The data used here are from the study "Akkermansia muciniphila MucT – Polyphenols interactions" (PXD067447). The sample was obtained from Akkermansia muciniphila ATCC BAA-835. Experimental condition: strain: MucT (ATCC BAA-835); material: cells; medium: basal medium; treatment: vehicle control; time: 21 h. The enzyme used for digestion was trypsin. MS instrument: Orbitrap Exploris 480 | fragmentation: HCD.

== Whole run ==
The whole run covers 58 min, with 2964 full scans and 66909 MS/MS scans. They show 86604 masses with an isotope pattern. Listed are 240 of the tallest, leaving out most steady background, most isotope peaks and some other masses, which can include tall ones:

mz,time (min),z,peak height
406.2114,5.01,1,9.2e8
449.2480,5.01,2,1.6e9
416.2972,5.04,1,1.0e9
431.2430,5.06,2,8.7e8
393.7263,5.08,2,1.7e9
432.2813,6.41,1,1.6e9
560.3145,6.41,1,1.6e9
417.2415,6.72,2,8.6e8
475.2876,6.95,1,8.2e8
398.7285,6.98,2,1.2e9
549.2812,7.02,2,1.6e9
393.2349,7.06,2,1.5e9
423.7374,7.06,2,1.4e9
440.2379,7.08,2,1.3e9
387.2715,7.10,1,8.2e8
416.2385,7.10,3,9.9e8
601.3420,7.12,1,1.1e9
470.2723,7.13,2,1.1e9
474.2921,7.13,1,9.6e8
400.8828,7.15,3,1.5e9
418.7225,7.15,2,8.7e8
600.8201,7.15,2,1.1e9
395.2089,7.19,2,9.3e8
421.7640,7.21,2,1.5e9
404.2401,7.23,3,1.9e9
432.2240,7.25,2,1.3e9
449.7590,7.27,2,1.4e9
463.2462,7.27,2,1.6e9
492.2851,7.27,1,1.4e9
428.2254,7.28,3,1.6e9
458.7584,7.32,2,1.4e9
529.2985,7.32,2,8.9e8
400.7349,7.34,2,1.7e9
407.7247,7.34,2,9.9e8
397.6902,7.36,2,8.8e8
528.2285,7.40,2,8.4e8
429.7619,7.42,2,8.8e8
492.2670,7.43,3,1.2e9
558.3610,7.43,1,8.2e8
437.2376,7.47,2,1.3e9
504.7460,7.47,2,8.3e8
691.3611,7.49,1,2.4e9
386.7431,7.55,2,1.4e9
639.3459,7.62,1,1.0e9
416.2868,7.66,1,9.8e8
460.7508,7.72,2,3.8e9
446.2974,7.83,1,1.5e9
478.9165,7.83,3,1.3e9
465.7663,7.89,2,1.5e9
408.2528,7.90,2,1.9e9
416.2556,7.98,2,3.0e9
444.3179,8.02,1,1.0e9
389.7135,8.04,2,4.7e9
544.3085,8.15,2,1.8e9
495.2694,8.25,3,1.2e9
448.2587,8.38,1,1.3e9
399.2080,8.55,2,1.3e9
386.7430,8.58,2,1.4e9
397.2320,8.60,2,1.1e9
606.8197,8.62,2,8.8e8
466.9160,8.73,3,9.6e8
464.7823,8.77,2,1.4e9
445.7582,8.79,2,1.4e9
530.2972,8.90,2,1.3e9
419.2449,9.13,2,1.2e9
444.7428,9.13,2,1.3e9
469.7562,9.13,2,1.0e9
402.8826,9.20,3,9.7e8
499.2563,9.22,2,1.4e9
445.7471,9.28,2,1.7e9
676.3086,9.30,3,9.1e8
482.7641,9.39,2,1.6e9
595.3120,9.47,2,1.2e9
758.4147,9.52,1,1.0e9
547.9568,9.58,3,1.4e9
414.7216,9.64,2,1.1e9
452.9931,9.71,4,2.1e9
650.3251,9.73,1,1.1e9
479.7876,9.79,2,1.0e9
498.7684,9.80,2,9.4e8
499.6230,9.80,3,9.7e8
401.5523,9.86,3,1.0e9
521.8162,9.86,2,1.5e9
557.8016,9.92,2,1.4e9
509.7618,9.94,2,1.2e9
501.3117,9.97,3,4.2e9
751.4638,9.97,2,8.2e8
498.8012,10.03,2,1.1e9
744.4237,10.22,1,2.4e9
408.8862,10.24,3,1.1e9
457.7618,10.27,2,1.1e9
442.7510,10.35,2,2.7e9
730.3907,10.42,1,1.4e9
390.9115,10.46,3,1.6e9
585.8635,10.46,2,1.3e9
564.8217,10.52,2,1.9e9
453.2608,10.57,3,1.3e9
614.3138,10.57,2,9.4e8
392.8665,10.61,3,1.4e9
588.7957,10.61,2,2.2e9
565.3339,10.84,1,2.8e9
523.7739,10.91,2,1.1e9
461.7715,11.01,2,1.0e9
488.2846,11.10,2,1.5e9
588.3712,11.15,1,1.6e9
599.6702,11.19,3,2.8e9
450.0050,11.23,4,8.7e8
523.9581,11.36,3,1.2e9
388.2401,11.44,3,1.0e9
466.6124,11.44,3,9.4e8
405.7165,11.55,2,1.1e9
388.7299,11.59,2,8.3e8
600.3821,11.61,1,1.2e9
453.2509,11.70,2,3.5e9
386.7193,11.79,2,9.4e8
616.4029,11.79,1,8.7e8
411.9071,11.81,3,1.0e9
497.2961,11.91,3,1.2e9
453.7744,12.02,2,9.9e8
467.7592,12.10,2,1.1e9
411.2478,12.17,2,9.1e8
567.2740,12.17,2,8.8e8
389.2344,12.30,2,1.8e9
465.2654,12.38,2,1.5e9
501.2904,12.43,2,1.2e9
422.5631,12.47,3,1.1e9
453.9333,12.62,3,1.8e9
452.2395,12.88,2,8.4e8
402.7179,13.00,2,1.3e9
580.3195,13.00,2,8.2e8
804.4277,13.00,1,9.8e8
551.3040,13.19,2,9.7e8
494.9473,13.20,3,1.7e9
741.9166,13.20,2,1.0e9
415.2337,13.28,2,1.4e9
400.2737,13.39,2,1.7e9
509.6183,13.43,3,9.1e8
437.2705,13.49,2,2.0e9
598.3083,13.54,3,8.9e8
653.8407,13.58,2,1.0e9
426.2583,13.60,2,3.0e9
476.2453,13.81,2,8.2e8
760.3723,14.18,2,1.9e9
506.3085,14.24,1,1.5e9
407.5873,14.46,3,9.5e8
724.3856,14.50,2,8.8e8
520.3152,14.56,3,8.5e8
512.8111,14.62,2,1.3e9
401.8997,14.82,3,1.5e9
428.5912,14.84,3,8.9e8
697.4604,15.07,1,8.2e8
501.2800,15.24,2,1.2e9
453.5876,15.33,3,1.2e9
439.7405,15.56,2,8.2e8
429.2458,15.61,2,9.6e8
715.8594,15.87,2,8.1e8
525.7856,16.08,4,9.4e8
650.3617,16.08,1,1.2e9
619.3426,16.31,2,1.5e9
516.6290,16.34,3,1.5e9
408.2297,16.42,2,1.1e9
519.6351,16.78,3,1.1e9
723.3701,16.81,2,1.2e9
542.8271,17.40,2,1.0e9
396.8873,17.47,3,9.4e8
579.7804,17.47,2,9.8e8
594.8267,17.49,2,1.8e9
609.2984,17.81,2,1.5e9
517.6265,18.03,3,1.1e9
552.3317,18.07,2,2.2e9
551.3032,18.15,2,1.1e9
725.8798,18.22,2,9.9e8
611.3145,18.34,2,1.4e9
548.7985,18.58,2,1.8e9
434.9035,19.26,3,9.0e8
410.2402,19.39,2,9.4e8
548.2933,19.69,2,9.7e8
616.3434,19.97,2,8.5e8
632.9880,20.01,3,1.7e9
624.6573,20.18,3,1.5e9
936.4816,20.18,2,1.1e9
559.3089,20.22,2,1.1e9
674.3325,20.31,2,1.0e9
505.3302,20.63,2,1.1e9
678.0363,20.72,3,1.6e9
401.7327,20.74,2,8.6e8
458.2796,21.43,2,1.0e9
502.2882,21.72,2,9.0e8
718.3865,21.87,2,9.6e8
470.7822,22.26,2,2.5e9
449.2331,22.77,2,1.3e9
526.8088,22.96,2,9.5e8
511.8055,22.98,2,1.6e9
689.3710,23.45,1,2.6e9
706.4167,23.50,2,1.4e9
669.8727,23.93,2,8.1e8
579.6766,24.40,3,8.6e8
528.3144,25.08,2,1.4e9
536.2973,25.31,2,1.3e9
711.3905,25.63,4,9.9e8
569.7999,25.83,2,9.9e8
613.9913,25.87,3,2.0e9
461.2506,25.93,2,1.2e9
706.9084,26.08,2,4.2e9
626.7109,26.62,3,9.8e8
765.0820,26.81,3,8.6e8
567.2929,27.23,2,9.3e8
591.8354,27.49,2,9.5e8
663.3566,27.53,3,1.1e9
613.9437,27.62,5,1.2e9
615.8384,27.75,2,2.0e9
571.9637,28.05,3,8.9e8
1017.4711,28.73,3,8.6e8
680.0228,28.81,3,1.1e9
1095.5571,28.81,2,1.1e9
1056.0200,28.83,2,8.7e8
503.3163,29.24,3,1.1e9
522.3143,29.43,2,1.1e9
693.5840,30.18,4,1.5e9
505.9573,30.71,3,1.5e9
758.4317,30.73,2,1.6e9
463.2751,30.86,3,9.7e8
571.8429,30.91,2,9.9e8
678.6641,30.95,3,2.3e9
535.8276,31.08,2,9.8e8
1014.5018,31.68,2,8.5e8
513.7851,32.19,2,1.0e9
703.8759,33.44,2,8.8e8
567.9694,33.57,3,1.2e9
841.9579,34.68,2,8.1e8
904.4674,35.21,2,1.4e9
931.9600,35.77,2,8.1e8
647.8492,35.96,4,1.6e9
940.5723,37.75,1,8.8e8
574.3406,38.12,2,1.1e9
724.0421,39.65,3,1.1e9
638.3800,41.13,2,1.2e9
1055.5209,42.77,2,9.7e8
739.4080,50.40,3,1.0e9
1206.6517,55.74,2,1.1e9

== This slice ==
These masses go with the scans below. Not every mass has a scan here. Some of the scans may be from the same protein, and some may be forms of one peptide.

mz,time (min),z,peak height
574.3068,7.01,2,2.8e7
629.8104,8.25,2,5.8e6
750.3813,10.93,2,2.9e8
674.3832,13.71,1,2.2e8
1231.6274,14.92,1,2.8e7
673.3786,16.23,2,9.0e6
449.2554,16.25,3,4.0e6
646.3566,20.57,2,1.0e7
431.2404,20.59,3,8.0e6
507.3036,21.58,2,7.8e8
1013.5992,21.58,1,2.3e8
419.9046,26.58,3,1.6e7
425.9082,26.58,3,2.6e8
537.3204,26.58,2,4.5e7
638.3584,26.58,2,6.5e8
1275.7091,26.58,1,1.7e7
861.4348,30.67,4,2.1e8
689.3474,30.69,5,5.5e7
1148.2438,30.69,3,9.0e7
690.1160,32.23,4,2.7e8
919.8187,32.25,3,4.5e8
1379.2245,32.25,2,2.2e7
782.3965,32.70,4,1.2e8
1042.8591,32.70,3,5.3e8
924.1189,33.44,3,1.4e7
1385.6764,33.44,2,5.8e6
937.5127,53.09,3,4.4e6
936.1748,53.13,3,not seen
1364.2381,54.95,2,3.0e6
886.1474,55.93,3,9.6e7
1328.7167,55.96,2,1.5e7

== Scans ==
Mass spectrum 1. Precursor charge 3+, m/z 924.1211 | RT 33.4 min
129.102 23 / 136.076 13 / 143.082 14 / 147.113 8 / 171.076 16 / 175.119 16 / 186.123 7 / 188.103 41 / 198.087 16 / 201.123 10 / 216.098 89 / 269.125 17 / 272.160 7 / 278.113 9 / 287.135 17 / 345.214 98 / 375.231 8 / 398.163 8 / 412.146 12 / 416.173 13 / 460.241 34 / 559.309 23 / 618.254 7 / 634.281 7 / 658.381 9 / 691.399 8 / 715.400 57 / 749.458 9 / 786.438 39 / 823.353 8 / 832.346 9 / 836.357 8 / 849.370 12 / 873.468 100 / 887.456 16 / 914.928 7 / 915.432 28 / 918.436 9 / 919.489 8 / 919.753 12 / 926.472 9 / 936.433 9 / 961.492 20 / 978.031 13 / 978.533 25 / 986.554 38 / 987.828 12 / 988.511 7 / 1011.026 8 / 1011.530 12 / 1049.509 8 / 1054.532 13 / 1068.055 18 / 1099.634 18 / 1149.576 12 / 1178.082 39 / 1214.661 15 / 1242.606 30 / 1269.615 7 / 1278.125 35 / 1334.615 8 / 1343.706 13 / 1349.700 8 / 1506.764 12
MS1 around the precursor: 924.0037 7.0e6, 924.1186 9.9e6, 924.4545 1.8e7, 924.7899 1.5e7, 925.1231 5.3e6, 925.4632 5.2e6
Candidate peptides:
#1 NTAEGYNVATDKYEDLLSAGVVDPTK [0.99]
Fragment annotation: 147.113 (y1) | 345.214 (y3) | 460.241 (y4) | 559.309 (y5) | 658.381 (y6) | 715.400 (y7) | 786.438 (y8) | 873.468 (y9) | 986.554 (y10) | 1099.634 (y11) | 1214.661 (y12) | 1343.706 (y13) | 1506.764 (y14) | 961.492 (y18²⁺) | 1011.026 (y19²⁺) | 1068.055 (y20²⁺) | 1149.576 (y21²⁺) | 1178.082 (y22²⁺) | 1242.606 (y23²⁺) | 1278.125 (y24²⁺) | 216.098 (b2) | 287.135 (b3) | 416.173 (b4) | 849.370 (b8) | 836.357 (b15²⁺) | 129.102 (y1-H2O) | 1269.615 (y24-NH3²⁺) | 198.087 (b2-H2O) | 269.125 (b3-H2O) | 398.163 (b4-H2O) | 618.254 (b6-H2O) | 832.346 (b8-NH3) | 188.103 (a2) | 918.436 (precursor-NH3³⁺) | 201.123 (LS internal) | 272.160 (VAT internal) | 278.113 (YN internal) | 136.076 (imm. Y) | 1011.530 (y19²⁺ M+1)

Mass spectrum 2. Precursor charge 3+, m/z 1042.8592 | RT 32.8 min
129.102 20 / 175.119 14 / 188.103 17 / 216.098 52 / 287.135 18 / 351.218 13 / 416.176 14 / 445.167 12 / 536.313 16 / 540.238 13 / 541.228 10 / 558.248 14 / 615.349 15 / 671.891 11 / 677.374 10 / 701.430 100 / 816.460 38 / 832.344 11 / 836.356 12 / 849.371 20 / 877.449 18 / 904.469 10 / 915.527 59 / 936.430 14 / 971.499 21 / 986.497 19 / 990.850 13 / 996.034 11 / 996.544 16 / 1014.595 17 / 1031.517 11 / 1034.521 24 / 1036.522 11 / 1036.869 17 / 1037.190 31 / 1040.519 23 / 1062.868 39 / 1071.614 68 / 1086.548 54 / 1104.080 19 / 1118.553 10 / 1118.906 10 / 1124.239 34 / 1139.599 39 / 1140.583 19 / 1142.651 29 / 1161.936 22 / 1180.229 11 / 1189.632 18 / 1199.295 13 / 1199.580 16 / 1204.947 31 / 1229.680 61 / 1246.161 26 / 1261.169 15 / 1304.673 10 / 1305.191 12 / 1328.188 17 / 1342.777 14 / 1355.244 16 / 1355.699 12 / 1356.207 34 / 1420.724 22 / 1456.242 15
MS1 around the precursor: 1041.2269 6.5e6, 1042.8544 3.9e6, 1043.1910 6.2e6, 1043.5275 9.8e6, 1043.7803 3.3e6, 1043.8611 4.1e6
Against scan 1, the neutral mass is about 356.21 Da heavier. The peaks in common include that scan's b2, b3, b4, b8 and b15²⁺. Shifted by that mass: that scan's y3 to 701.430 (y6 here), y4 to 816.460 (y7 here), y5 to 915.527 (y8 here), y6 to 1014.595 (y9 here), y7 to 1071.614 (y10 here).
Candidate peptides:
#1 NTAEGYNVATDKYEDLLSAGVVDPTKVTR [0.99]
Fragment annotation: 175.119 (y1) | 701.430 (y6) | 351.218 (y6²⁺) | 816.460 (y7) | 915.527 (y8) | 1014.595 (y9) | 1071.614 (y10) | 536.313 (y10²⁺) | 1142.651 (y11) | 1229.680 (y12) | 615.349 (y12²⁺) | 1342.777 (y13) | 671.891 (y13²⁺) | 996.034 (y18²⁺) | 1104.080 (y20²⁺) | 1139.599 (y21²⁺) | 1246.161 (y23²⁺) | 1356.207 (y25²⁺) | 1420.724 (y26²⁺) | 1456.242 (y27²⁺) | 216.098 (b2) | 287.135 (b3) | 416.176 (b4) | 849.371 (b8) | 836.356 (b15²⁺) | 832.344 (b8-NH3) | 188.103 (a2) | 1036.869 (precursor-H2O³⁺) | 1037.190 (precursor-NH3³⁺) | 996.544 (y18²⁺ M+1)

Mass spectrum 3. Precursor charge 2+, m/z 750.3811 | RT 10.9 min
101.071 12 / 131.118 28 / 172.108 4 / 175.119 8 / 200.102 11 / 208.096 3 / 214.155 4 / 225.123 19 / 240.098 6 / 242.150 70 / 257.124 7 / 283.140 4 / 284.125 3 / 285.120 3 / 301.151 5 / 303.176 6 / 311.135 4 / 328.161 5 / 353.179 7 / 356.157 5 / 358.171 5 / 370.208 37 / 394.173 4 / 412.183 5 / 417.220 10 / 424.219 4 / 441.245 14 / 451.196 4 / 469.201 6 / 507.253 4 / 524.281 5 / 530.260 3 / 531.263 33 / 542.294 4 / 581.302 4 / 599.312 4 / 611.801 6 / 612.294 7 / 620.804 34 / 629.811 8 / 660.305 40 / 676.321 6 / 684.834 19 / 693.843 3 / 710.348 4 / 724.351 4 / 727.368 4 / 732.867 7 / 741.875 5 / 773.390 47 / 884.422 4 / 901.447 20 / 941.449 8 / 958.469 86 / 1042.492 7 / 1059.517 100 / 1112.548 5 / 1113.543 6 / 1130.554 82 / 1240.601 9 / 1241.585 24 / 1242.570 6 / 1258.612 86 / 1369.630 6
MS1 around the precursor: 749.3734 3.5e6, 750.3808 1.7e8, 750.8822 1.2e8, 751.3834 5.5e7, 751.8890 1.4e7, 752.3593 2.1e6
Candidate peptides:
#1 LQQATGQLENNQR [0.99]
Fragment annotation: 175.119 (y1) | 303.176 (y2) | 417.220 (y3) | 531.263 (y4) | 660.305 (y5) | 773.390 (y6) | 901.447 (y7) | 958.469 (y8) | 1059.517 (y9) | 530.260 (y9²⁺) | 1130.554 (y10) | 1258.612 (y11) | 629.811 (y11²⁺) | 693.843 (y12²⁺) | 242.150 (b2) | 370.208 (b3) | 441.245 (b4) | 542.294 (b5) | 599.312 (b6) | 727.368 (b7) | 884.422 (y7-NH3) | 941.449 (y8-NH3) | 1042.492 (y9-NH3) | 1112.548 (y10-H2O) | 1240.601 (y11-H2O) | 1241.585 (y11-NH3) | 620.804 (y11-H2O²⁺) | 684.834 (y12-H2O²⁺) | 225.123 (b2-NH3) | 353.179 (b3-NH3) | 424.219 (b4-NH3) | 524.281 (b5-H2O) | 581.302 (b6-H2O) | 710.348 (b7-NH3) | 214.155 (a2) | 172.108 (QA-CO internal) | 200.102 (QA internal) | 257.124 (QQ internal) | 283.140 (QAT-H2O internal) | 301.151 (QAT internal) | 328.161 (QQA internal) | 358.171 (QATG internal) | 101.071 (imm. Q) | 1113.543 (y10-H2O M+1)

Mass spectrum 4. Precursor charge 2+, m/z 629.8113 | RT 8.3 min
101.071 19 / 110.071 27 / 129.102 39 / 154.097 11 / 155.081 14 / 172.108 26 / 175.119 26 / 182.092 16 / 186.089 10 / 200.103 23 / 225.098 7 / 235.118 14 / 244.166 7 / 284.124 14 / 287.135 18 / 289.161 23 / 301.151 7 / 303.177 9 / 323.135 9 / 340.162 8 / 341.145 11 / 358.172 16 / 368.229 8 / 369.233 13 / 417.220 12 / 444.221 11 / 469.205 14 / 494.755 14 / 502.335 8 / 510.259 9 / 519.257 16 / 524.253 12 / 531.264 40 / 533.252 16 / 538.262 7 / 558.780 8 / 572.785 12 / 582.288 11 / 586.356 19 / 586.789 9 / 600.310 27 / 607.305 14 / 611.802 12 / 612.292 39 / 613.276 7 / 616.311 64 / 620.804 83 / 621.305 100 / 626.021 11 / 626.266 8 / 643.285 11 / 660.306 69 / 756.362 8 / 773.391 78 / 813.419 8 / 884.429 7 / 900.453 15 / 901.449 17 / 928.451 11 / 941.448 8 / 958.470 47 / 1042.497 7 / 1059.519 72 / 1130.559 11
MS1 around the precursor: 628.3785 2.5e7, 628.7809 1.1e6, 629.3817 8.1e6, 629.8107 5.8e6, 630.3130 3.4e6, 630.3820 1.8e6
Relative to scan 3, this peptide measures about 241.14 Da lighter. The peaks in common include that scan's y3, y4, y5, y6, y7, y8, y9 and y10. Moved by the same mass: that scan's b4 to 200.103 (b2 here), b5 to 301.151 (b3 here), b6 to 358.172 (b4 here).
Candidate peptides:
#1 QATGQLENNQR [0.99]
Fragment annotation: 175.119 (y1) | 303.177 (y2) | 417.220 (y3) | 531.264 (y4) | 660.306 (y5) | 773.391 (y6) | 901.449 (y7) | 958.470 (y8) | 1059.519 (y9) | 1130.559 (y10) | 200.103 (b2) | 301.151 (b3) | 358.172 (b4) | 643.285 (y5-NH3) | 756.362 (y6-NH3) | 884.429 (y7-NH3) | 941.448 (y8-NH3) | 1042.497 (y9-NH3) | 182.092 (b2-H2O) | 284.124 (b3-NH3) | 340.162 (b4-H2O) | 341.145 (b4-NH3) | 469.205 (b5-NH3) | 582.288 (b6-NH3) | 101.071 (a1) | 172.108 (a2) | 620.804 (precursor-H2O²⁺) | 186.089 (GQ internal) | 287.135 (TGQ internal) | 621.305 (precursor-H2O²⁺ M+1)

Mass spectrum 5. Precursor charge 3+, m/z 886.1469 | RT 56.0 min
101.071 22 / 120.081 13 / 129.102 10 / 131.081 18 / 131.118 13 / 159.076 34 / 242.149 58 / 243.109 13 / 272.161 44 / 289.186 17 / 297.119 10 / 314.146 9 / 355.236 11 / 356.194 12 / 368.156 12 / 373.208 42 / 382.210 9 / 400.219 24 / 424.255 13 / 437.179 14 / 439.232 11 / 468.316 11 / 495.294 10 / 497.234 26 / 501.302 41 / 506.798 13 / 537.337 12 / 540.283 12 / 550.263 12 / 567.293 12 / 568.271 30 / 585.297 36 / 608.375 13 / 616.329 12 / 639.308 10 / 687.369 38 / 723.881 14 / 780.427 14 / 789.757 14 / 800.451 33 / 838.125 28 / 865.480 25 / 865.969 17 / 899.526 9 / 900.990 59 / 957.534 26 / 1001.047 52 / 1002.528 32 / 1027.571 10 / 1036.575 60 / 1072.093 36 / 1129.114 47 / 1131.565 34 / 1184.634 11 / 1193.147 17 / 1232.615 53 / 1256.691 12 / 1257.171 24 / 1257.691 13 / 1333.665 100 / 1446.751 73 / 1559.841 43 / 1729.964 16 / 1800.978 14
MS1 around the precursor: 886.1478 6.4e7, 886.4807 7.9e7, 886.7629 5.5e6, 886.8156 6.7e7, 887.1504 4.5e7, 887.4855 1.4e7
Candidate peptides:
#1 SALQNAASIAGLLLTTECVIADKPEK [0.99]
Fragment annotation: 373.208 (y3) | 501.302 (y4) | 616.329 (y5) | 687.369 (y6) | 800.451 (y7) | 899.526 (y8) | 1002.528 (y9) | 1131.565 (y10) | 1232.615 (y11) | 1333.665 (y12) | 1446.751 (y13) | 723.881 (y13²⁺) | 1559.841 (y14) | 780.427 (y14²⁺) | 1729.964 (y16) | 865.480 (y16²⁺) | 1800.978 (y17) | 900.990 (y17²⁺) | 957.534 (y18²⁺) | 1001.047 (y19²⁺) | 1036.575 (y20²⁺) | 1072.093 (y21²⁺) | 1129.114 (y22²⁺) | 1193.147 (y23²⁺) | 159.076 (b2) | 272.161 (b3) | 400.219 (b4) | 585.297 (b6) | 129.102 (y1-H2O) | 242.149 (y4-H2O²⁺) | 1027.571 (y20-H2O²⁺) | 1184.634 (y23-NH3²⁺) | 382.210 (b4-H2O) | 497.234 (b5-NH3) | 567.293 (b6-H2O) | 568.271 (b6-NH3) | 639.308 (b7-NH3) | 131.081 (a2) | 243.109 (QN internal) | 314.146 (QNA internal) | 355.236 (IAGL internal) | 356.194 (LQN internal) | 101.071 (imm. Q)

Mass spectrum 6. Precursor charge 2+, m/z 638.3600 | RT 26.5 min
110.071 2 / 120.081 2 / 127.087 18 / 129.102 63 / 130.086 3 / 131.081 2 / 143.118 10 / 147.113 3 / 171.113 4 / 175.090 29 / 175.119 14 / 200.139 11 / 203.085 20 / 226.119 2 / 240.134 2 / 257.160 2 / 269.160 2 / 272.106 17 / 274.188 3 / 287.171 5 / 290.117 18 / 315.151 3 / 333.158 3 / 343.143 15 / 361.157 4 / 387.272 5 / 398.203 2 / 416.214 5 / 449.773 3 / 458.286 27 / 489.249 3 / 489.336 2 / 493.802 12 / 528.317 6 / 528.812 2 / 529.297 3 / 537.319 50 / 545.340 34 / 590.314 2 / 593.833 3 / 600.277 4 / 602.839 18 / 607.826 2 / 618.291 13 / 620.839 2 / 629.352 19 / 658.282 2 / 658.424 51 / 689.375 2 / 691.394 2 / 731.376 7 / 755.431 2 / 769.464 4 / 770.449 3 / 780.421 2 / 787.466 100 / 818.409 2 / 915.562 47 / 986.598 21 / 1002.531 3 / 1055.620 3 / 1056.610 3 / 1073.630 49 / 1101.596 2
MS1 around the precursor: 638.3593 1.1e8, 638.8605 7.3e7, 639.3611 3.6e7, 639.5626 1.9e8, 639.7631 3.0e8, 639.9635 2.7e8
Candidate peptides:
#1 AMSAKELSALVR [0.99]
Fragment annotation: 175.119 (y1) | 274.188 (y2) | 387.272 (y3) | 545.340 (y5) | 658.424 (y6) | 787.466 (y7) | 915.562 (y8) | 458.286 (y8²⁺) | 986.598 (y9) | 493.802 (y9²⁺) | 1073.630 (y10) | 537.319 (y10²⁺) | 602.839 (y11²⁺) | 203.085 (b2) | 290.117 (b3) | 361.157 (b4) | 489.249 (b5) | 618.291 (b6) | 731.376 (b7) | 818.409 (b8) | 1002.531 (b10) | 1101.596 (b11) | 257.160 (y2-NH3) | 528.317 (y5-NH3) | 769.464 (y7-H2O) | 449.773 (y8-NH3²⁺) | 1055.620 (y10-H2O) | 1056.610 (y10-NH3) | 593.833 (y11-H2O²⁺) | 272.106 (b3-H2O) | 343.143 (b4-H2O) | 600.277 (b6-H2O) | 175.090 (a2) | 333.158 (a4) | 629.352 (precursor-H2O²⁺) | 200.139 (AK internal) | 269.160 (SAK-H2O internal) | 287.171 (SAK internal) | 416.214 (SAKE internal)

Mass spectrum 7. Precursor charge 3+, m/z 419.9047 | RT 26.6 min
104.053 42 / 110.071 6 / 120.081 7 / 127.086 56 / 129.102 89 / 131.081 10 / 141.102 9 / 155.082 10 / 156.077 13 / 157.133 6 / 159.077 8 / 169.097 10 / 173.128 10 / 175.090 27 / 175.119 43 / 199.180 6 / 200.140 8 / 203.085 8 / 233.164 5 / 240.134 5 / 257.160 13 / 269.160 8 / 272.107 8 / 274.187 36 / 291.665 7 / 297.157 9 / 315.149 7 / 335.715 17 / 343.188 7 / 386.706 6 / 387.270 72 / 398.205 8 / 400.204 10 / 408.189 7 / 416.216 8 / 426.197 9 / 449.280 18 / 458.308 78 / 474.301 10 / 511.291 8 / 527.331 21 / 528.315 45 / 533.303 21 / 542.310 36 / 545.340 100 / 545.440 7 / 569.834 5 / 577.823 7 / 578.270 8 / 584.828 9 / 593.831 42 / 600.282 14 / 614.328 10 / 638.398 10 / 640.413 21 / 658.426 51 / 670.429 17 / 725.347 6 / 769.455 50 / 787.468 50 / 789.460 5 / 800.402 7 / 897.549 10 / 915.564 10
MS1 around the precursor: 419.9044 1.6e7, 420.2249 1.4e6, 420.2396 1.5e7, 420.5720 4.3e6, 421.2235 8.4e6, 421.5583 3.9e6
Against scan 6, this peptide measures about 18.01 Da lighter. The peaks in common include that scan's b2, y1, y2, y3, y5 and y6. Shifted by that mass, divided by the ion's charge: scan 6's b6 to 600.282, b8 to 800.402, y7 to 769.455, y8 to 897.549, y8²⁺ to 449.280.
Candidate peptides:
#1 AMSAKE(-18.01)LSALVR [0.75]
#2 AMS(-18.01)AKELSALVR [0.10]
The peaks do not settle the modification site.
Fragment annotation, assuming the first: 175.119 (y1) | 274.187 (y2) | 387.270 (y3) | 458.308 (y4) | 545.340 (y5) | 658.426 (y6) | 769.455 (y7) | 897.549 (y8) | 449.280 (y8²⁺) | 528.315 (y10²⁺) | 593.831 (y11²⁺) | 203.085 (b2) | 600.282 (b6) | 800.402 (b8) | 257.160 (y2-NH3) | 527.331 (y5-H2O) | 640.413 (y6-H2O) | 584.828 (y11-H2O²⁺) | 272.107 (b3-H2O) | 175.090 (a2) | 131.081 (SA-CO internal) | 159.077 (SA internal) | 200.140 (AK internal) | 240.134 (KE(-18.01) internal) | 398.205 (SAKE(-18.01) internal) | 104.053 (imm. M)

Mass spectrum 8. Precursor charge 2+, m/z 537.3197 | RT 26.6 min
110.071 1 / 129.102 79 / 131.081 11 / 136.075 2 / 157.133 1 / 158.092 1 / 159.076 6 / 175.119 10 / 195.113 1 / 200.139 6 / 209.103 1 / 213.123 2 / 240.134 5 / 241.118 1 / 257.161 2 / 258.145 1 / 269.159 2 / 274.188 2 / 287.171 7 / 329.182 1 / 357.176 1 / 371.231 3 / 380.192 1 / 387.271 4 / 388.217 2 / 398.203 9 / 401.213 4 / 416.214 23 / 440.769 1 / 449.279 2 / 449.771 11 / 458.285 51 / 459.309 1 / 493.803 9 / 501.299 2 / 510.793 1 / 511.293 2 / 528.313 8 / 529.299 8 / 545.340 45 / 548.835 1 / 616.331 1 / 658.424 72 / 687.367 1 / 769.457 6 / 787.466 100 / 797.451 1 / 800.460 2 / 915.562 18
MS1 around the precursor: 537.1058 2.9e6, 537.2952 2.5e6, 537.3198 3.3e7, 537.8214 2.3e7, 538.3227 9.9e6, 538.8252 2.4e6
Against scan 6, the neutral mass is about 202.08 Da lighter. The two peak together, so the shorter may have broken off the longer in the ion source. Recurring here: scan 6's y2, y3, y5, y6, y7, y8, y8²⁺ and y9²⁺. Shifted by that mass: scan 6's b4 to 159.076 (b2 here), b5 to 287.171 (b3 here), b6 to 416.214 (b4 here), b7 to 529.299 (b5 here), b8 to 616.331 (b6 here).
Candidate peptides:
#1 SAKELSALVR [0.99]
Fragment annotation: 175.119 (y1) | 274.188 (y2) | 387.271 (y3) | 545.340 (y5) | 658.424 (y6) | 787.466 (y7) | 915.562 (y8) | 458.285 (y8²⁺) | 493.803 (y9²⁺) | 159.076 (b2) | 287.171 (b3) | 416.214 (b4) | 529.299 (b5) | 616.331 (b6) | 687.367 (b7) | 158.092 (y1-NH3) | 257.161 (y2-NH3) | 769.457 (y7-H2O) | 449.279 (y8-H2O²⁺) | 449.771 (y8-NH3²⁺) | 269.159 (b3-H2O) | 398.203 (b4-H2O) | 511.293 (b5-H2O) | 131.081 (a2) | 388.217 (a4) | 501.299 (a5) | 528.313 (precursor-H2O²⁺) | 200.139 (AK internal) | 240.134 (KE-H2O internal) | 258.145 (KE internal) | 329.182 (AKE internal) | 371.231 (KEL internal)

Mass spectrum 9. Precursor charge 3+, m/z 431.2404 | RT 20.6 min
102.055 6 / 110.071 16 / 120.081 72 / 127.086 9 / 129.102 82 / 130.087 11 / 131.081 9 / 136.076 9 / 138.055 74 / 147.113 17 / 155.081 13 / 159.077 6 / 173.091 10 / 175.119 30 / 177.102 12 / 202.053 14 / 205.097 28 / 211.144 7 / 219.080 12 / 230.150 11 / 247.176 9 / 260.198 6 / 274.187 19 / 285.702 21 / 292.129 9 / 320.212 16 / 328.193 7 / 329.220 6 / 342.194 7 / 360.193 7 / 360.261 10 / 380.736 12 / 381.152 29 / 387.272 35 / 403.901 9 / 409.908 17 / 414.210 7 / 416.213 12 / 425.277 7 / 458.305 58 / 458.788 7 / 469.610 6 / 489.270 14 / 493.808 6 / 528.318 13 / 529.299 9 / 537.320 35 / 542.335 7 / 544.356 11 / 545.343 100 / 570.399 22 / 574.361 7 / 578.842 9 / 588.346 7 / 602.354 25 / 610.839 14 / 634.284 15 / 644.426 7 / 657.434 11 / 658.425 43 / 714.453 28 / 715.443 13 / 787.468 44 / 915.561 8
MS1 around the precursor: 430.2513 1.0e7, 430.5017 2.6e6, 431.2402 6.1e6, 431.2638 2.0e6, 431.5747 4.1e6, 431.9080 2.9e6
Against scan 6, the neutral mass is about 15.99 Da heavier. The peaks in common include scan 6's y2, y3, y5, y6, y7, y8, y9²⁺ and y10²⁺. Shifted by that mass, divided by the ion's charge: that scan's b2 to 219.080, b6 to 634.284, y11²⁺ to 610.839.
Candidate peptides:
#1 AM(+15.99)SAKELSALVR [0.99]
Fragment annotation: 175.119 (y1) | 274.187 (y2) | 387.272 (y3) | 458.305 (y4) | 545.343 (y5) | 658.425 (y6) | 787.468 (y7) | 915.561 (y8) | 493.808 (y9²⁺) | 537.320 (y10²⁺) | 610.839 (y11²⁺) | 219.080 (b2) | 634.284 (b6) | 528.318 (y5-NH3) | 578.842 (y11-CH4SO²⁺) | 155.081 (b2-CH4SO) | 409.908 (precursor-CH4SO³⁺) | 416.213 (SAKE internal) | 102.055 (imm. E)

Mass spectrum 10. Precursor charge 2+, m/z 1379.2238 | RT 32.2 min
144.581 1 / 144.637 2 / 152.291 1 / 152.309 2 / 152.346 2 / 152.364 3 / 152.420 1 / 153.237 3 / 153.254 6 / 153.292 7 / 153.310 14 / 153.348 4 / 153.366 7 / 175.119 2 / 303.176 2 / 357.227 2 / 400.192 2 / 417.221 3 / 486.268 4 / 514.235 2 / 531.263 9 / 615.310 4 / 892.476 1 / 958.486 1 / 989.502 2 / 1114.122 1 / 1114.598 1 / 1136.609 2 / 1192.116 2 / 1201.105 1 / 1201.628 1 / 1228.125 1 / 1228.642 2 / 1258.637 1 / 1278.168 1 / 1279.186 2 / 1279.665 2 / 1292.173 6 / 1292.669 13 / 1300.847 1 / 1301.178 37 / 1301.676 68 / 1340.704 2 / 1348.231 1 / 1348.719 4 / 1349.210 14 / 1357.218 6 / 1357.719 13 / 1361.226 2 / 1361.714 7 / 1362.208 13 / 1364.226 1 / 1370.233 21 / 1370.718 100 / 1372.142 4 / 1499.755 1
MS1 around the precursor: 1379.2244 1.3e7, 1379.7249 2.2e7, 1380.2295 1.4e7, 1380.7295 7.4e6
Compared with scan 3, the neutral mass is about 1257.69 Da heavier. The peaks in common include that scan's y1, y2, y3, y4, y8 and y11.
Candidate peptides:
#1 SLREELFNLRLQQATGQLENNQR [0.99]
Fragment annotation: 175.119 (y1) | 303.176 (y2) | 417.221 (y3) | 531.263 (y4) | 958.486 (y8) | 1258.637 (y11) | 1499.755 (y13) | 1136.609 (y19²⁺) | 1201.105 (y20²⁺) | 1279.186 (y21²⁺) | 357.227 (b3) | 486.268 (b4) | 615.310 (b5) | 989.502 (b8) | 1228.125 (b21²⁺) | 1292.173 (b22²⁺) | 400.192 (y3-NH3) | 514.235 (y4-NH3) | 1192.116 (y20-H2O²⁺) | 1370.233 (precursor-H2O²⁺) | 1370.718 (precursor-NH3²⁺) | 1292.669 (b22²⁺ M+1)

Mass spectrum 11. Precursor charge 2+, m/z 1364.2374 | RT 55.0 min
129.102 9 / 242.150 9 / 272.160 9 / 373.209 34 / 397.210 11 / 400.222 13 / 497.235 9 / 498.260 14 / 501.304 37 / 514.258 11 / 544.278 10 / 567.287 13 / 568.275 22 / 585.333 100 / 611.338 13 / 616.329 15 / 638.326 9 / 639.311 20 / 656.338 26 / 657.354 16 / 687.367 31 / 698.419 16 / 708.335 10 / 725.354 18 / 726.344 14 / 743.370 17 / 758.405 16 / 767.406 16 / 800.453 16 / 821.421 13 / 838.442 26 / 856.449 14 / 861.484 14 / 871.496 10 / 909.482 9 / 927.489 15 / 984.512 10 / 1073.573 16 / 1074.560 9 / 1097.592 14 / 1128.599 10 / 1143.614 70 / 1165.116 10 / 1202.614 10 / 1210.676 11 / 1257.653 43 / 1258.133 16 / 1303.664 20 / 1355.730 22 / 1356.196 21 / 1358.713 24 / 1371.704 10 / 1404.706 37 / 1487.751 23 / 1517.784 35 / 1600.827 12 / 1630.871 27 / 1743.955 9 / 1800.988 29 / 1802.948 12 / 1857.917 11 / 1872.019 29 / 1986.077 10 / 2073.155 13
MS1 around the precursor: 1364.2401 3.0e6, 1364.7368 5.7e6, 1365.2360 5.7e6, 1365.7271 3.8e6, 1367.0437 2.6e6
Relative to scan 5, this peptide measures about 71.04 Da heavier. Shared peaks include that scan's b3, b4, y3, y4, y5, y6 and y7. Shifted by that mass: scan 5's b6 to 656.338 (b7 here), y9 to 1073.573, y10 to 1202.614, y11 to 1303.664, y12 to 1404.706.
Candidate peptides:
#1 SALQNAASIAGLLLTTEC(+71.04)VIADKPEK [0.70]
Fragment annotation: 373.209 (y3) | 501.304 (y4) | 616.329 (y5) | 687.367 (y6) | 800.453 (y7) | 1073.573 (y9) | 1202.614 (y10) | 1303.664 (y11) | 1404.706 (y12) | 1517.784 (y13) | 1630.871 (y14) | 1743.955 (y15) | 1800.988 (y16) | 1872.019 (y17) | 272.160 (b3) | 400.222 (b4) | 514.258 (b5) | 656.338 (b7) | 743.370 (b8) | 856.449 (b9) | 927.489 (b10) | 984.512 (b11) | 1097.592 (b12) | 1210.676 (b13) | 129.102 (y1-H2O) | 497.235 (b5-NH3) | 567.287 (b6-H2O) | 568.275 (b6-NH3) | 638.326 (b7-H2O) | 639.311 (b7-NH3) | 725.354 (b8-H2O) | 726.344 (b8-NH3) | 838.442 (b9-H2O) | 909.482 (b10-H2O) | 1355.730 (precursor-NH3²⁺) | 242.150 (LQ internal)

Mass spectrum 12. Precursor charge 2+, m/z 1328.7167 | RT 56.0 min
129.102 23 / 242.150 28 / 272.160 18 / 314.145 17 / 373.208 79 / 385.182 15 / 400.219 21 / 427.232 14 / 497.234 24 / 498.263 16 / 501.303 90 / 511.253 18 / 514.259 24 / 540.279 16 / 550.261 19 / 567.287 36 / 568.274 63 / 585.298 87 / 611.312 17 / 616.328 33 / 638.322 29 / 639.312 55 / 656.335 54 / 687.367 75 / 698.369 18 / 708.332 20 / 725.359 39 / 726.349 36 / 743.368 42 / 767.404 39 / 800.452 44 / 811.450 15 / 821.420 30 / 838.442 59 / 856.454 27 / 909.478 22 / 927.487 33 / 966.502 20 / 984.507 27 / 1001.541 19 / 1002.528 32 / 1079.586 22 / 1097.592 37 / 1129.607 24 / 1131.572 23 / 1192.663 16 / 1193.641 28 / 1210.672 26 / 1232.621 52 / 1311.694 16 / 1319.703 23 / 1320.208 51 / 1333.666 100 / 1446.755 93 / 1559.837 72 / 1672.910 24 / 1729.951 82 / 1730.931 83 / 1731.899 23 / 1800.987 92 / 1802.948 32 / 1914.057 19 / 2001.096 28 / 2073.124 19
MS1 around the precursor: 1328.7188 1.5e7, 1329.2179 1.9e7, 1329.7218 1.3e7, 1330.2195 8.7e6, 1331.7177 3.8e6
Same neutral mass as scan 5, at another charge and at about the same time. Recurring here: that scan's y9, y10, y11, y12, y13, y14, y16 and y17.
Candidate peptides:
#1 SALQNAASIAGLLLTTECVIADKPEK [0.99]
Fragment annotation: 373.208 (y3) | 501.303 (y4) | 616.328 (y5) | 687.367 (y6) | 800.452 (y7) | 1002.528 (y9) | 1131.572 (y10) | 1232.621 (y11) | 1333.666 (y12) | 1446.755 (y13) | 1559.837 (y14) | 1672.910 (y15) | 1729.951 (y16) | 1800.987 (y17) | 1914.057 (y18) | 2001.096 (y19) | 272.160 (b3) | 400.219 (b4) | 514.259 (b5) | 585.298 (b6) | 656.335 (b7) | 743.368 (b8) | 856.454 (b9) | 927.487 (b10) | 984.507 (b11) | 1097.592 (b12) | 1210.672 (b13) | 129.102 (y1-H2O) | 497.234 (b5-NH3) | 567.287 (b6-H2O) | 568.274 (b6-NH3) | 638.322 (b7-H2O) | 639.312 (b7-NH3) | 725.359 (b8-H2O) | 726.349 (b8-NH3) | 838.442 (b9-H2O) | 909.478 (b10-H2O) | 966.502 (b11-H2O) | 1079.586 (b12-H2O) | 1192.663 (b13-H2O) | 1193.641 (b13-NH3) | 1319.703 (precursor-H2O²⁺) | 1320.208 (precursor-NH3²⁺) | 242.150 (LQ internal) | 314.145 (QNA internal) | 385.182 (QNAA internal) | 427.232 (ALQN internal)

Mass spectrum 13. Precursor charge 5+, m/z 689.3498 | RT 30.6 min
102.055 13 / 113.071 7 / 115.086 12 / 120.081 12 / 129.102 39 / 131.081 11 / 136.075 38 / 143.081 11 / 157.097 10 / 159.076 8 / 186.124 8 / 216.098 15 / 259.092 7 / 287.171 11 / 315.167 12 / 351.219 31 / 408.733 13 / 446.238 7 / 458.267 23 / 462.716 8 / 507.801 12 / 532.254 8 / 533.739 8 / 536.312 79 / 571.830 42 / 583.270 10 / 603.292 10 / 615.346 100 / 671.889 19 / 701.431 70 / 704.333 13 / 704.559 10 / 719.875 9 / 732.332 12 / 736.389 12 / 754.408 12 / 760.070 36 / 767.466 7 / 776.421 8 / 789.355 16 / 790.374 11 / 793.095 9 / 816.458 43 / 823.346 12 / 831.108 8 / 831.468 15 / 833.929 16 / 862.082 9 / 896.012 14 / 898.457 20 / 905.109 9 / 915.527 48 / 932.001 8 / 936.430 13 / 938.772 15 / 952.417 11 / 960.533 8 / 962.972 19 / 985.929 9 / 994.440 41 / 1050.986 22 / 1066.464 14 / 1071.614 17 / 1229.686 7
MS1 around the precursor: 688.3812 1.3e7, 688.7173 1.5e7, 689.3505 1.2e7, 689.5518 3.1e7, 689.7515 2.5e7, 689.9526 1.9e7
Relative to scan 2, the neutral mass is about 316.16 Da heavier. Shared peaks include scan 2's y6²⁺, y7, y8, y10, y10²⁺, y12, y12²⁺ and y13²⁺. Shifted by that mass, divided by the ion's charge: scan 2's b2 to 532.254 (b5 here), b3 to 603.292 (b6 here), b4 to 732.332 (b7 here), b15²⁺ to 994.440 (b18²⁺ here).
Candidate peptides:
#1 GMKNTAEGYNVATDKYEDLLSAGVVDPTKVTR [0.99]
Fragment annotation: 701.431 (y6) | 351.219 (y6²⁺) | 816.458 (y7) | 408.733 (y7²⁺) | 915.527 (y8) | 458.267 (y8²⁺) | 507.801 (y9²⁺) | 1071.614 (y10) | 536.312 (y10²⁺) | 571.830 (y11²⁺) | 1229.686 (y12) | 615.346 (y12²⁺) | 671.889 (y13²⁺) | 932.001 (y17²⁺) | 736.389 (y20³⁺) | 760.070 (y21³⁺) | 793.095 (y22³⁺) | 831.108 (y23³⁺) | 532.254 (b5) | 603.292 (b6) | 732.332 (b7) | 789.355 (b8) | 952.417 (b9) | 1066.464 (b10) | 533.739 (b10²⁺) | 583.270 (b11²⁺) | 994.440 (b18²⁺) | 1050.986 (b19²⁺) | 985.929 (b18-NH3²⁺) | 129.102 (GV-CO internal) | 131.081 (SA-CO internal) | 157.097 (GV internal) | 159.076 (SA internal) | 216.098 (NT internal) | 315.167 (SAGV internal) | 102.055 (imm. E) | 136.075 (imm. Y)

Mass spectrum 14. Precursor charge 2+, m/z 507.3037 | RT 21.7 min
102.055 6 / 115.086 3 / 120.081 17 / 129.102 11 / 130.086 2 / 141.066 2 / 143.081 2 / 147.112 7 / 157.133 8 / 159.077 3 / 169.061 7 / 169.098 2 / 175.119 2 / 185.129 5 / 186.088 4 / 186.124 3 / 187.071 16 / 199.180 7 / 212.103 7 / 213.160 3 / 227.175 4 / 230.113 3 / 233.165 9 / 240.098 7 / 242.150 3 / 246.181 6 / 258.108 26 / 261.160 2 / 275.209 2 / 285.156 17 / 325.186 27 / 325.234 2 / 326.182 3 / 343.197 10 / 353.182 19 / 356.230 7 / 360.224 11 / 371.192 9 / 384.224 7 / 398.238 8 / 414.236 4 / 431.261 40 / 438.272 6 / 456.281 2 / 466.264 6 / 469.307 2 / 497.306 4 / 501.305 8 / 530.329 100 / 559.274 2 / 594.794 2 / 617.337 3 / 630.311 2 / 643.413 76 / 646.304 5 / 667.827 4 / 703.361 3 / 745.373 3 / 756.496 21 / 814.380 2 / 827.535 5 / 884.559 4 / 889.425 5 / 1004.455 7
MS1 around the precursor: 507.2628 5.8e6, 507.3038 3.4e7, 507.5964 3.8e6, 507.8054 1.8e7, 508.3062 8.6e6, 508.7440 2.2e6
Candidate peptides:
#1 EGALIVANVK [0.99]
Fragment annotation: 147.112 (y1) | 246.181 (y2) | 360.224 (y3) | 431.261 (y4) | 530.329 (y5) | 643.413 (y6) | 756.496 (y7) | 827.535 (y8) | 884.559 (y9) | 187.071 (b2) | 258.108 (b3) | 371.192 (b4) | 129.102 (y1-H2O) | 130.086 (y1-NH3) | 343.197 (y3-NH3) | 414.236 (y4-NH3) | 169.061 (b2-H2O) | 240.098 (b3-H2O) | 353.182 (b4-H2O) | 466.264 (b5-H2O) | 102.055 (a1) | 159.077 (a2) | 230.113 (a3) | 157.133 (AL-CO internal) | 185.129 (AL internal) | 186.088 (AN internal) | 199.180 (LI-CO internal) | 213.160 (IV internal) | 227.175 (LI internal) | 242.150 (GAL internal) | 285.156 (VAN internal) | 384.224 (VANV internal) | 398.238 (IVAN internal)

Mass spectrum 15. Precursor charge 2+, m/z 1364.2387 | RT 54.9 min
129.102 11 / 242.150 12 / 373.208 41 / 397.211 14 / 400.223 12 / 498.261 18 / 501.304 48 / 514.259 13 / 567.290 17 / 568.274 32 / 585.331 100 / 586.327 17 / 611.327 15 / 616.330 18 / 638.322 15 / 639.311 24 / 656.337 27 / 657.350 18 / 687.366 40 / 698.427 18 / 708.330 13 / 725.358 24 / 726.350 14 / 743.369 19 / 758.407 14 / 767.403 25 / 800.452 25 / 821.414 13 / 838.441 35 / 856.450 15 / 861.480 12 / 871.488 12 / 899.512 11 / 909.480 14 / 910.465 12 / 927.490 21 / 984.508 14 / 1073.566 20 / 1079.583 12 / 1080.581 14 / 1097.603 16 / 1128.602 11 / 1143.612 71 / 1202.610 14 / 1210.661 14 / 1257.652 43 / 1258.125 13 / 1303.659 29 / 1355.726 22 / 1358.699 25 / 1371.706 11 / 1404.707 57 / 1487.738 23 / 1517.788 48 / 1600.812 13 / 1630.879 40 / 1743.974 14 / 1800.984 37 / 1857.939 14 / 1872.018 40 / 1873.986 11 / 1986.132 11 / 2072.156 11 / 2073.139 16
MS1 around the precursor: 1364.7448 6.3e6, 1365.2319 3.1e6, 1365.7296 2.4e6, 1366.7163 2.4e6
Relative to scan 5, this peptide measures about 71.04 Da heavier. Shared peaks include scan 5's b4, y3, y4, y5, y6, y7 and y8. Shifted by that mass: scan 5's b6 to 656.337 (b7 here), y9 to 1073.566, y10 to 1202.610, y11 to 1303.659, y12 to 1404.707.
Candidate peptides:
#1 SALQNAASIAGLLLTTEC(+71.04)VIADKPEK [0.90]
Fragment annotation: 373.208 (y3) | 501.304 (y4) | 616.330 (y5) | 687.366 (y6) | 800.452 (y7) | 899.512 (y8) | 1073.566 (y9) | 1202.610 (y10) | 1303.659 (y11) | 1404.707 (y12) | 1517.788 (y13) | 1630.879 (y14) | 1743.974 (y15) | 1800.984 (y16) | 1872.018 (y17) | 2072.156 (y19) | 400.223 (b4) | 514.259 (b5) | 656.337 (b7) | 743.369 (b8) | 856.450 (b9) | 927.490 (b10) | 984.508 (b11) | 1097.603 (b12) | 129.102 (y1-H2O) | 567.290 (b6-H2O) | 568.274 (b6-NH3) | 638.322 (b7-H2O) | 639.311 (b7-NH3) | 725.358 (b8-H2O) | 726.350 (b8-NH3) | 838.441 (b9-H2O) | 909.480 (b10-H2O) | 910.465 (b10-NH3) | 1079.583 (b12-H2O) | 1080.581 (b12-NH3) | 1355.726 (precursor-NH3²⁺) | 242.150 (LQ internal)

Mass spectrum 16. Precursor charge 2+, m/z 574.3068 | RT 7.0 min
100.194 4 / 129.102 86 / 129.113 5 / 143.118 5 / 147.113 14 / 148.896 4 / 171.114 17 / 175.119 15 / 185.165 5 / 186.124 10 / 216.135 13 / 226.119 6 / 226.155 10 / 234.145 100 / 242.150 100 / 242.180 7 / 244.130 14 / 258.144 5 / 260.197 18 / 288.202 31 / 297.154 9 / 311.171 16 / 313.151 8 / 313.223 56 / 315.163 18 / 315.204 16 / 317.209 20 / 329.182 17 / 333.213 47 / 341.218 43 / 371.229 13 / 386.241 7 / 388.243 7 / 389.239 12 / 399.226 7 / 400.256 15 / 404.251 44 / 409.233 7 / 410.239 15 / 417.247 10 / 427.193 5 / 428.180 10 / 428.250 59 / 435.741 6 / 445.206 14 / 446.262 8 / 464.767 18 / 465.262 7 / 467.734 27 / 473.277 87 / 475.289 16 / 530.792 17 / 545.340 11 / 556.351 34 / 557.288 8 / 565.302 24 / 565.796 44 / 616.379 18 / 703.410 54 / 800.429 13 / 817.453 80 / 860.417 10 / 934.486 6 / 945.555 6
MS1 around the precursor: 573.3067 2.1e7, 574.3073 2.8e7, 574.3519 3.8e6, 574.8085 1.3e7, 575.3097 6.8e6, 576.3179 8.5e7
Candidate peptides:
#1 SDKNSAKELR [0.99]
Fragment annotation: 175.119 (y1) | 288.202 (y2) | 417.247 (y3) | 545.340 (y4) | 616.379 (y5) | 703.410 (y6) | 817.453 (y7) | 409.233 (y7²⁺) | 945.555 (y8) | 473.277 (y8²⁺) | 530.792 (y9²⁺) | 445.206 (b4) | 860.417 (b8) | 800.429 (y7-NH3) | 464.767 (y8-NH3²⁺) | 313.151 (b3-H2O) | 427.193 (b4-H2O) | 428.180 (b4-NH3) | 565.302 (precursor-H2O²⁺) | 565.796 (precursor-NH3²⁺) | 311.171 (AKE-H2O internal) | 329.182 (AKE internal) | 371.229 (KEL internal) | 129.113 (imm. R)

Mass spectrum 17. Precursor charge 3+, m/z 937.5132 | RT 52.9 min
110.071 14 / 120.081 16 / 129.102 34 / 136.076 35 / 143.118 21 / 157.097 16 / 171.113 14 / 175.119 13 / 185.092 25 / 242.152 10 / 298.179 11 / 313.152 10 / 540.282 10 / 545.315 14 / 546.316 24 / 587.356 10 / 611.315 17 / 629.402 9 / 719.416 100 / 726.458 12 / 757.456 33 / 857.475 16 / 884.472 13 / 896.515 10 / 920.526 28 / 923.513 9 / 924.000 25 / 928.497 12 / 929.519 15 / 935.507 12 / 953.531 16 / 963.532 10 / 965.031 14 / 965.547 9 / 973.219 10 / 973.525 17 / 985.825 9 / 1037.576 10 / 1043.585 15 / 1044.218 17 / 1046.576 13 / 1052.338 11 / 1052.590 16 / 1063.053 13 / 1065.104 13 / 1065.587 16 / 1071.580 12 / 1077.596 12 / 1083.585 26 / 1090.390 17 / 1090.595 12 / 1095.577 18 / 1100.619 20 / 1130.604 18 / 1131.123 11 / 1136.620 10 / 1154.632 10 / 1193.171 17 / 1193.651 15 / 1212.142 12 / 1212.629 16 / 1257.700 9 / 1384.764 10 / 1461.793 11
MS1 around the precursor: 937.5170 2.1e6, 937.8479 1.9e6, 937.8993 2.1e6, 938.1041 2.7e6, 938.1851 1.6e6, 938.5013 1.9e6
Candidate peptides:
#1 (+26.02)-SALQNAASIAGLLLTTECVIADKPEKK [0.35]
Fragment annotation: 629.402 (y5) | 1130.604 (y10) | 929.519 (y17²⁺) | 965.031 (y18²⁺) | 1065.104 (y20²⁺) | 1100.619 (y21²⁺) | 1193.171 (y23²⁺) | 185.092 (b2) | 298.179 (b3) | 540.282 (b5) | 611.315 (b6) | 129.102 (y1-H2O) | 242.152 (y4-H2O²⁺) | 920.526 (y17-H2O²⁺) | 935.507 (b10-H2O) | 157.097 (a2)

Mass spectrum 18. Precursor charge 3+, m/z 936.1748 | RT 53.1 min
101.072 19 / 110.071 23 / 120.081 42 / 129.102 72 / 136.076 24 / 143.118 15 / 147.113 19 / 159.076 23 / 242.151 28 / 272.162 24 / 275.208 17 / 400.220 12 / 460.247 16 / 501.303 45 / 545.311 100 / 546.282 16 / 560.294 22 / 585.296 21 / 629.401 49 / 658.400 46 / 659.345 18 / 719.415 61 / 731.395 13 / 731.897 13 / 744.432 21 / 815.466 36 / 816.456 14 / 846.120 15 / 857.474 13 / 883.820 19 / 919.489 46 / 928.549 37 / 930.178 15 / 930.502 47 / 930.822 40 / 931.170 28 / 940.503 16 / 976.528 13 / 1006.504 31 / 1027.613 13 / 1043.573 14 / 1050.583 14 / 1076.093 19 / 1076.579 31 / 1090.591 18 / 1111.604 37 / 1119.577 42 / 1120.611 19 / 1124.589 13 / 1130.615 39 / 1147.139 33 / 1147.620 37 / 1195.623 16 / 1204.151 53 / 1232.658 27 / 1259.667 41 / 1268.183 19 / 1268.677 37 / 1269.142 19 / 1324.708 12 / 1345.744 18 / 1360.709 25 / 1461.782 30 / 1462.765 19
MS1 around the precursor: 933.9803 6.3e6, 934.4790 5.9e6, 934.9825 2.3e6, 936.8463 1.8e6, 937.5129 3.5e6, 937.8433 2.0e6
Candidate peptides: not identified

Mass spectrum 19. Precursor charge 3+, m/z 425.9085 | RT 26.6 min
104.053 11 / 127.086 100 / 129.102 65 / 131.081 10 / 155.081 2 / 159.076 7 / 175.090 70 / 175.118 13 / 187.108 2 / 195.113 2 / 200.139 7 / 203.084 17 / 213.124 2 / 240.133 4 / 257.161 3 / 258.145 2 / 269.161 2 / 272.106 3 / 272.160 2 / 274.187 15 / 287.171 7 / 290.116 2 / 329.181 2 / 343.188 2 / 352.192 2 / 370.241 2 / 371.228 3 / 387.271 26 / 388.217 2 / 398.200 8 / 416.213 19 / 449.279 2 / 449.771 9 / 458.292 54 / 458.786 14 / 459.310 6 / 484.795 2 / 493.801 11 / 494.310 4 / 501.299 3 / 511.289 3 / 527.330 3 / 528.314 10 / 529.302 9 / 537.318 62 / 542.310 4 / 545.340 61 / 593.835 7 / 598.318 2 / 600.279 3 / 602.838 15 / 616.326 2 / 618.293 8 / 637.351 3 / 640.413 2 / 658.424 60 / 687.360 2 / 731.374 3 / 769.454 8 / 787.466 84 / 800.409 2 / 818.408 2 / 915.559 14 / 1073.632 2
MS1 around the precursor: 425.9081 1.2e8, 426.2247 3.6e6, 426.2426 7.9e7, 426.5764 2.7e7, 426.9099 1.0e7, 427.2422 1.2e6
Same neutral mass as scan 6, at another charge and at about the same time. Shared peaks include that scan's y5, y6, y7, y8, y9²⁺, y10, y10²⁺ and y11²⁺.
Candidate peptides:
#1 AMSAKELSALVR [0.99]
Fragment annotation: 175.118 (y1) | 274.187 (y2) | 387.271 (y3) | 545.340 (y5) | 658.424 (y6) | 787.466 (y7) | 915.559 (y8) | 493.801 (y9²⁺) | 1073.632 (y10) | 537.318 (y10²⁺) | 602.838 (y11²⁺) | 203.084 (b2) | 290.116 (b3) | 618.293 (b6) | 731.374 (b7) | 818.408 (b8) | 257.161 (y2-NH3) | 370.241 (y3-NH3) | 527.330 (y5-H2O) | 528.314 (y5-NH3) | 640.413 (y6-H2O) | 769.454 (y7-H2O) | 449.279 (y8-H2O²⁺) | 449.771 (y8-NH3²⁺) | 484.795 (y9-H2O²⁺) | 593.835 (y11-H2O²⁺) | 272.106 (b3-H2O) | 600.279 (b6-H2O) | 175.090 (a2) | 131.081 (SA-CO internal) | 159.076 (SA internal) | 200.139 (AK internal) | 240.133 (KE-H2O internal) | 258.145 (KE internal) | 269.161 (SAK-H2O internal) | 272.160 (LSA internal) | 287.171 (SAK internal) | 329.181 (AKE internal) | 371.228 (KEL internal) | 416.213 (SAKE internal) | 104.053 (imm. M)

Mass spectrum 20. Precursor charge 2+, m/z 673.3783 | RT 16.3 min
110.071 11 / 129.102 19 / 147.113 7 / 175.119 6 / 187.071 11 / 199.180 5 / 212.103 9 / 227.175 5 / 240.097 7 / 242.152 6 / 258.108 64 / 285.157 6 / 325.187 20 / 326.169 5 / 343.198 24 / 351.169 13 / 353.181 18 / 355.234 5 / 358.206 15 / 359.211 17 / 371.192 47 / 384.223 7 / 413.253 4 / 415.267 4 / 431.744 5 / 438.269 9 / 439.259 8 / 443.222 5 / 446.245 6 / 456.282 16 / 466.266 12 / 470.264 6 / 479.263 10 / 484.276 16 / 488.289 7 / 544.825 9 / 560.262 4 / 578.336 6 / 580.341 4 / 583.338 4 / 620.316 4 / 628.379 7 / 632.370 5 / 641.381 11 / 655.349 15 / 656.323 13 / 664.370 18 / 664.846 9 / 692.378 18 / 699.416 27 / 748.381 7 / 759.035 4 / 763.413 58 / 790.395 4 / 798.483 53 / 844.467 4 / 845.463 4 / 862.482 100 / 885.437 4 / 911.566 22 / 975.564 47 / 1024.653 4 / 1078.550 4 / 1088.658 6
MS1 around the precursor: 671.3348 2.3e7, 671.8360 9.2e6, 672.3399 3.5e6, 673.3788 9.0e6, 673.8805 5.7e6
Compared with scan 14, this peptide measures about 332.15 Da heavier. Shared peaks include that scan's b2, b3, b4 and y1. Shifted by that mass: scan 14's y2 to 578.336 (y5 here), y3 to 692.378 (y6 here), y4 to 763.413 (y7 here), y5 to 862.482 (y8 here), y6 to 975.564 (y9 here).
Candidate peptides:
#1 EGALIVANVKGM(+15.99)K [0.99]
Fragment annotation: 147.113 (y1) | 351.169 (y3) | 479.263 (y4) | 578.336 (y5) | 692.378 (y6) | 763.413 (y7) | 862.482 (y8) | 431.744 (y8²⁺) | 975.564 (y9) | 488.289 (y9²⁺) | 1088.658 (y10) | 544.825 (y10²⁺) | 580.341 (y11²⁺) | 187.071 (b2) | 258.108 (b3) | 371.192 (b4) | 484.276 (b5) | 129.102 (y1-H2O) | 415.267 (y4-CH4SO) | 628.379 (y6-CH4SO) | 699.416 (y7-CH4SO) | 798.483 (y8-CH4SO) | 845.463 (y8-NH3) | 911.566 (y9-CH4SO) | 1024.653 (y10-CH4SO) | 240.097 (b3-H2O) | 353.181 (b4-H2O) | 466.266 (b5-H2O) | 343.198 (a4) | 456.282 (a5) | 641.381 (precursor-CH4SO²⁺) | 664.370 (precursor-H2O²⁺) | 199.180 (LI-CO internal) | 227.175 (LI internal) | 242.152 (GAL internal) | 285.157 (VAN internal) | 355.234 (GALI internal) | 384.223 (VANV internal) | 413.253 (ANVK internal)

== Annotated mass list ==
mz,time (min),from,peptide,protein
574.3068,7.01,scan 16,SDKNSAKELR,rpmC
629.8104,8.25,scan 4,QATGQLENNQR,rpmC
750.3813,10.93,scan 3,LQQATGQLENNQR,rpmC
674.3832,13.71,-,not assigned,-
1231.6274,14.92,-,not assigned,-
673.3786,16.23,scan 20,EGALIVANVKGM(+15.99)K,groEL
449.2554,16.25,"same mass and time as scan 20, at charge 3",EGALIVANVKGM(+15.99)K,groEL
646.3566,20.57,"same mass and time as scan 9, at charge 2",AM(+15.99)SAKELSALVR,rpmC
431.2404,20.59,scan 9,AM(+15.99)SAKELSALVR,rpmC
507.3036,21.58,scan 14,EGALIVANVK,groEL
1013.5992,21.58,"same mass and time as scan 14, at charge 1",EGALIVANVK,groEL
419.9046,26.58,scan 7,AMSAKE(-18.01)LSALVR (site uncertain),rpmC
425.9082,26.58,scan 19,AMSAKELSALVR,rpmC
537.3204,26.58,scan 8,SAKELSALVR,rpmC
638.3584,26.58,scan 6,AMSAKELSALVR,rpmC
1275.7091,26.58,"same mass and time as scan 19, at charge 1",AMSAKELSALVR,rpmC
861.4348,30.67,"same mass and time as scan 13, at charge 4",GMKNTAEGYNVATDKYEDLLSAGVVDPTKVTR,groEL
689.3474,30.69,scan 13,GMKNTAEGYNVATDKYEDLLSAGVVDPTKVTR,groEL
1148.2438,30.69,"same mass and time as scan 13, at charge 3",GMKNTAEGYNVATDKYEDLLSAGVVDPTKVTR,groEL
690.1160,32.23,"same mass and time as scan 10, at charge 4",SLREELFNLRLQQATGQLENNQR,rpmC
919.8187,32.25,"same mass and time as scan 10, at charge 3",SLREELFNLRLQQATGQLENNQR,rpmC
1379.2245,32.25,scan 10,SLREELFNLRLQQATGQLENNQR,rpmC
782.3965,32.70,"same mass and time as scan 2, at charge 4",NTAEGYNVATDKYEDLLSAGVVDPTKVTR,groEL
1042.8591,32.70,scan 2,NTAEGYNVATDKYEDLLSAGVVDPTKVTR,groEL
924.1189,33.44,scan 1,NTAEGYNVATDKYEDLLSAGVVDPTK,groEL
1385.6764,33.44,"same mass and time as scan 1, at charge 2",NTAEGYNVATDKYEDLLSAGVVDPTK,groEL
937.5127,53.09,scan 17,(+26.02)-SALQNAASIAGLLLTTECVIADKPEKK (only a guess),"groEL, if the peptide is right"
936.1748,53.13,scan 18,not assigned,-
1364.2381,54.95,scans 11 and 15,SALQNAASIAGLLLTTEC(+71.04)VIADKPEK,groEL
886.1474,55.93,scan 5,SALQNAASIAGLLLTTECVIADKPEK,groEL
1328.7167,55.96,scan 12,SALQNAASIAGLLLTTECVIADKPEK,groEL

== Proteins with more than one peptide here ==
- Scans 1, 2, 5, 12, 13, 14, 15 and 20: 6 peptides of Chaperonin GroEL (groEL, B2UKV8). These scans cover residues 459-526 of its 550 residues. Scans 11 and 17 may belong here too.
- Scans 3, 4, 6, 7, 8, 9, 10, 16 and 19: 6 peptides of Large ribosomal subunit protein uL29 (rpmC, B2UMT1). These scans cover residues 2-46 of its 67 residues.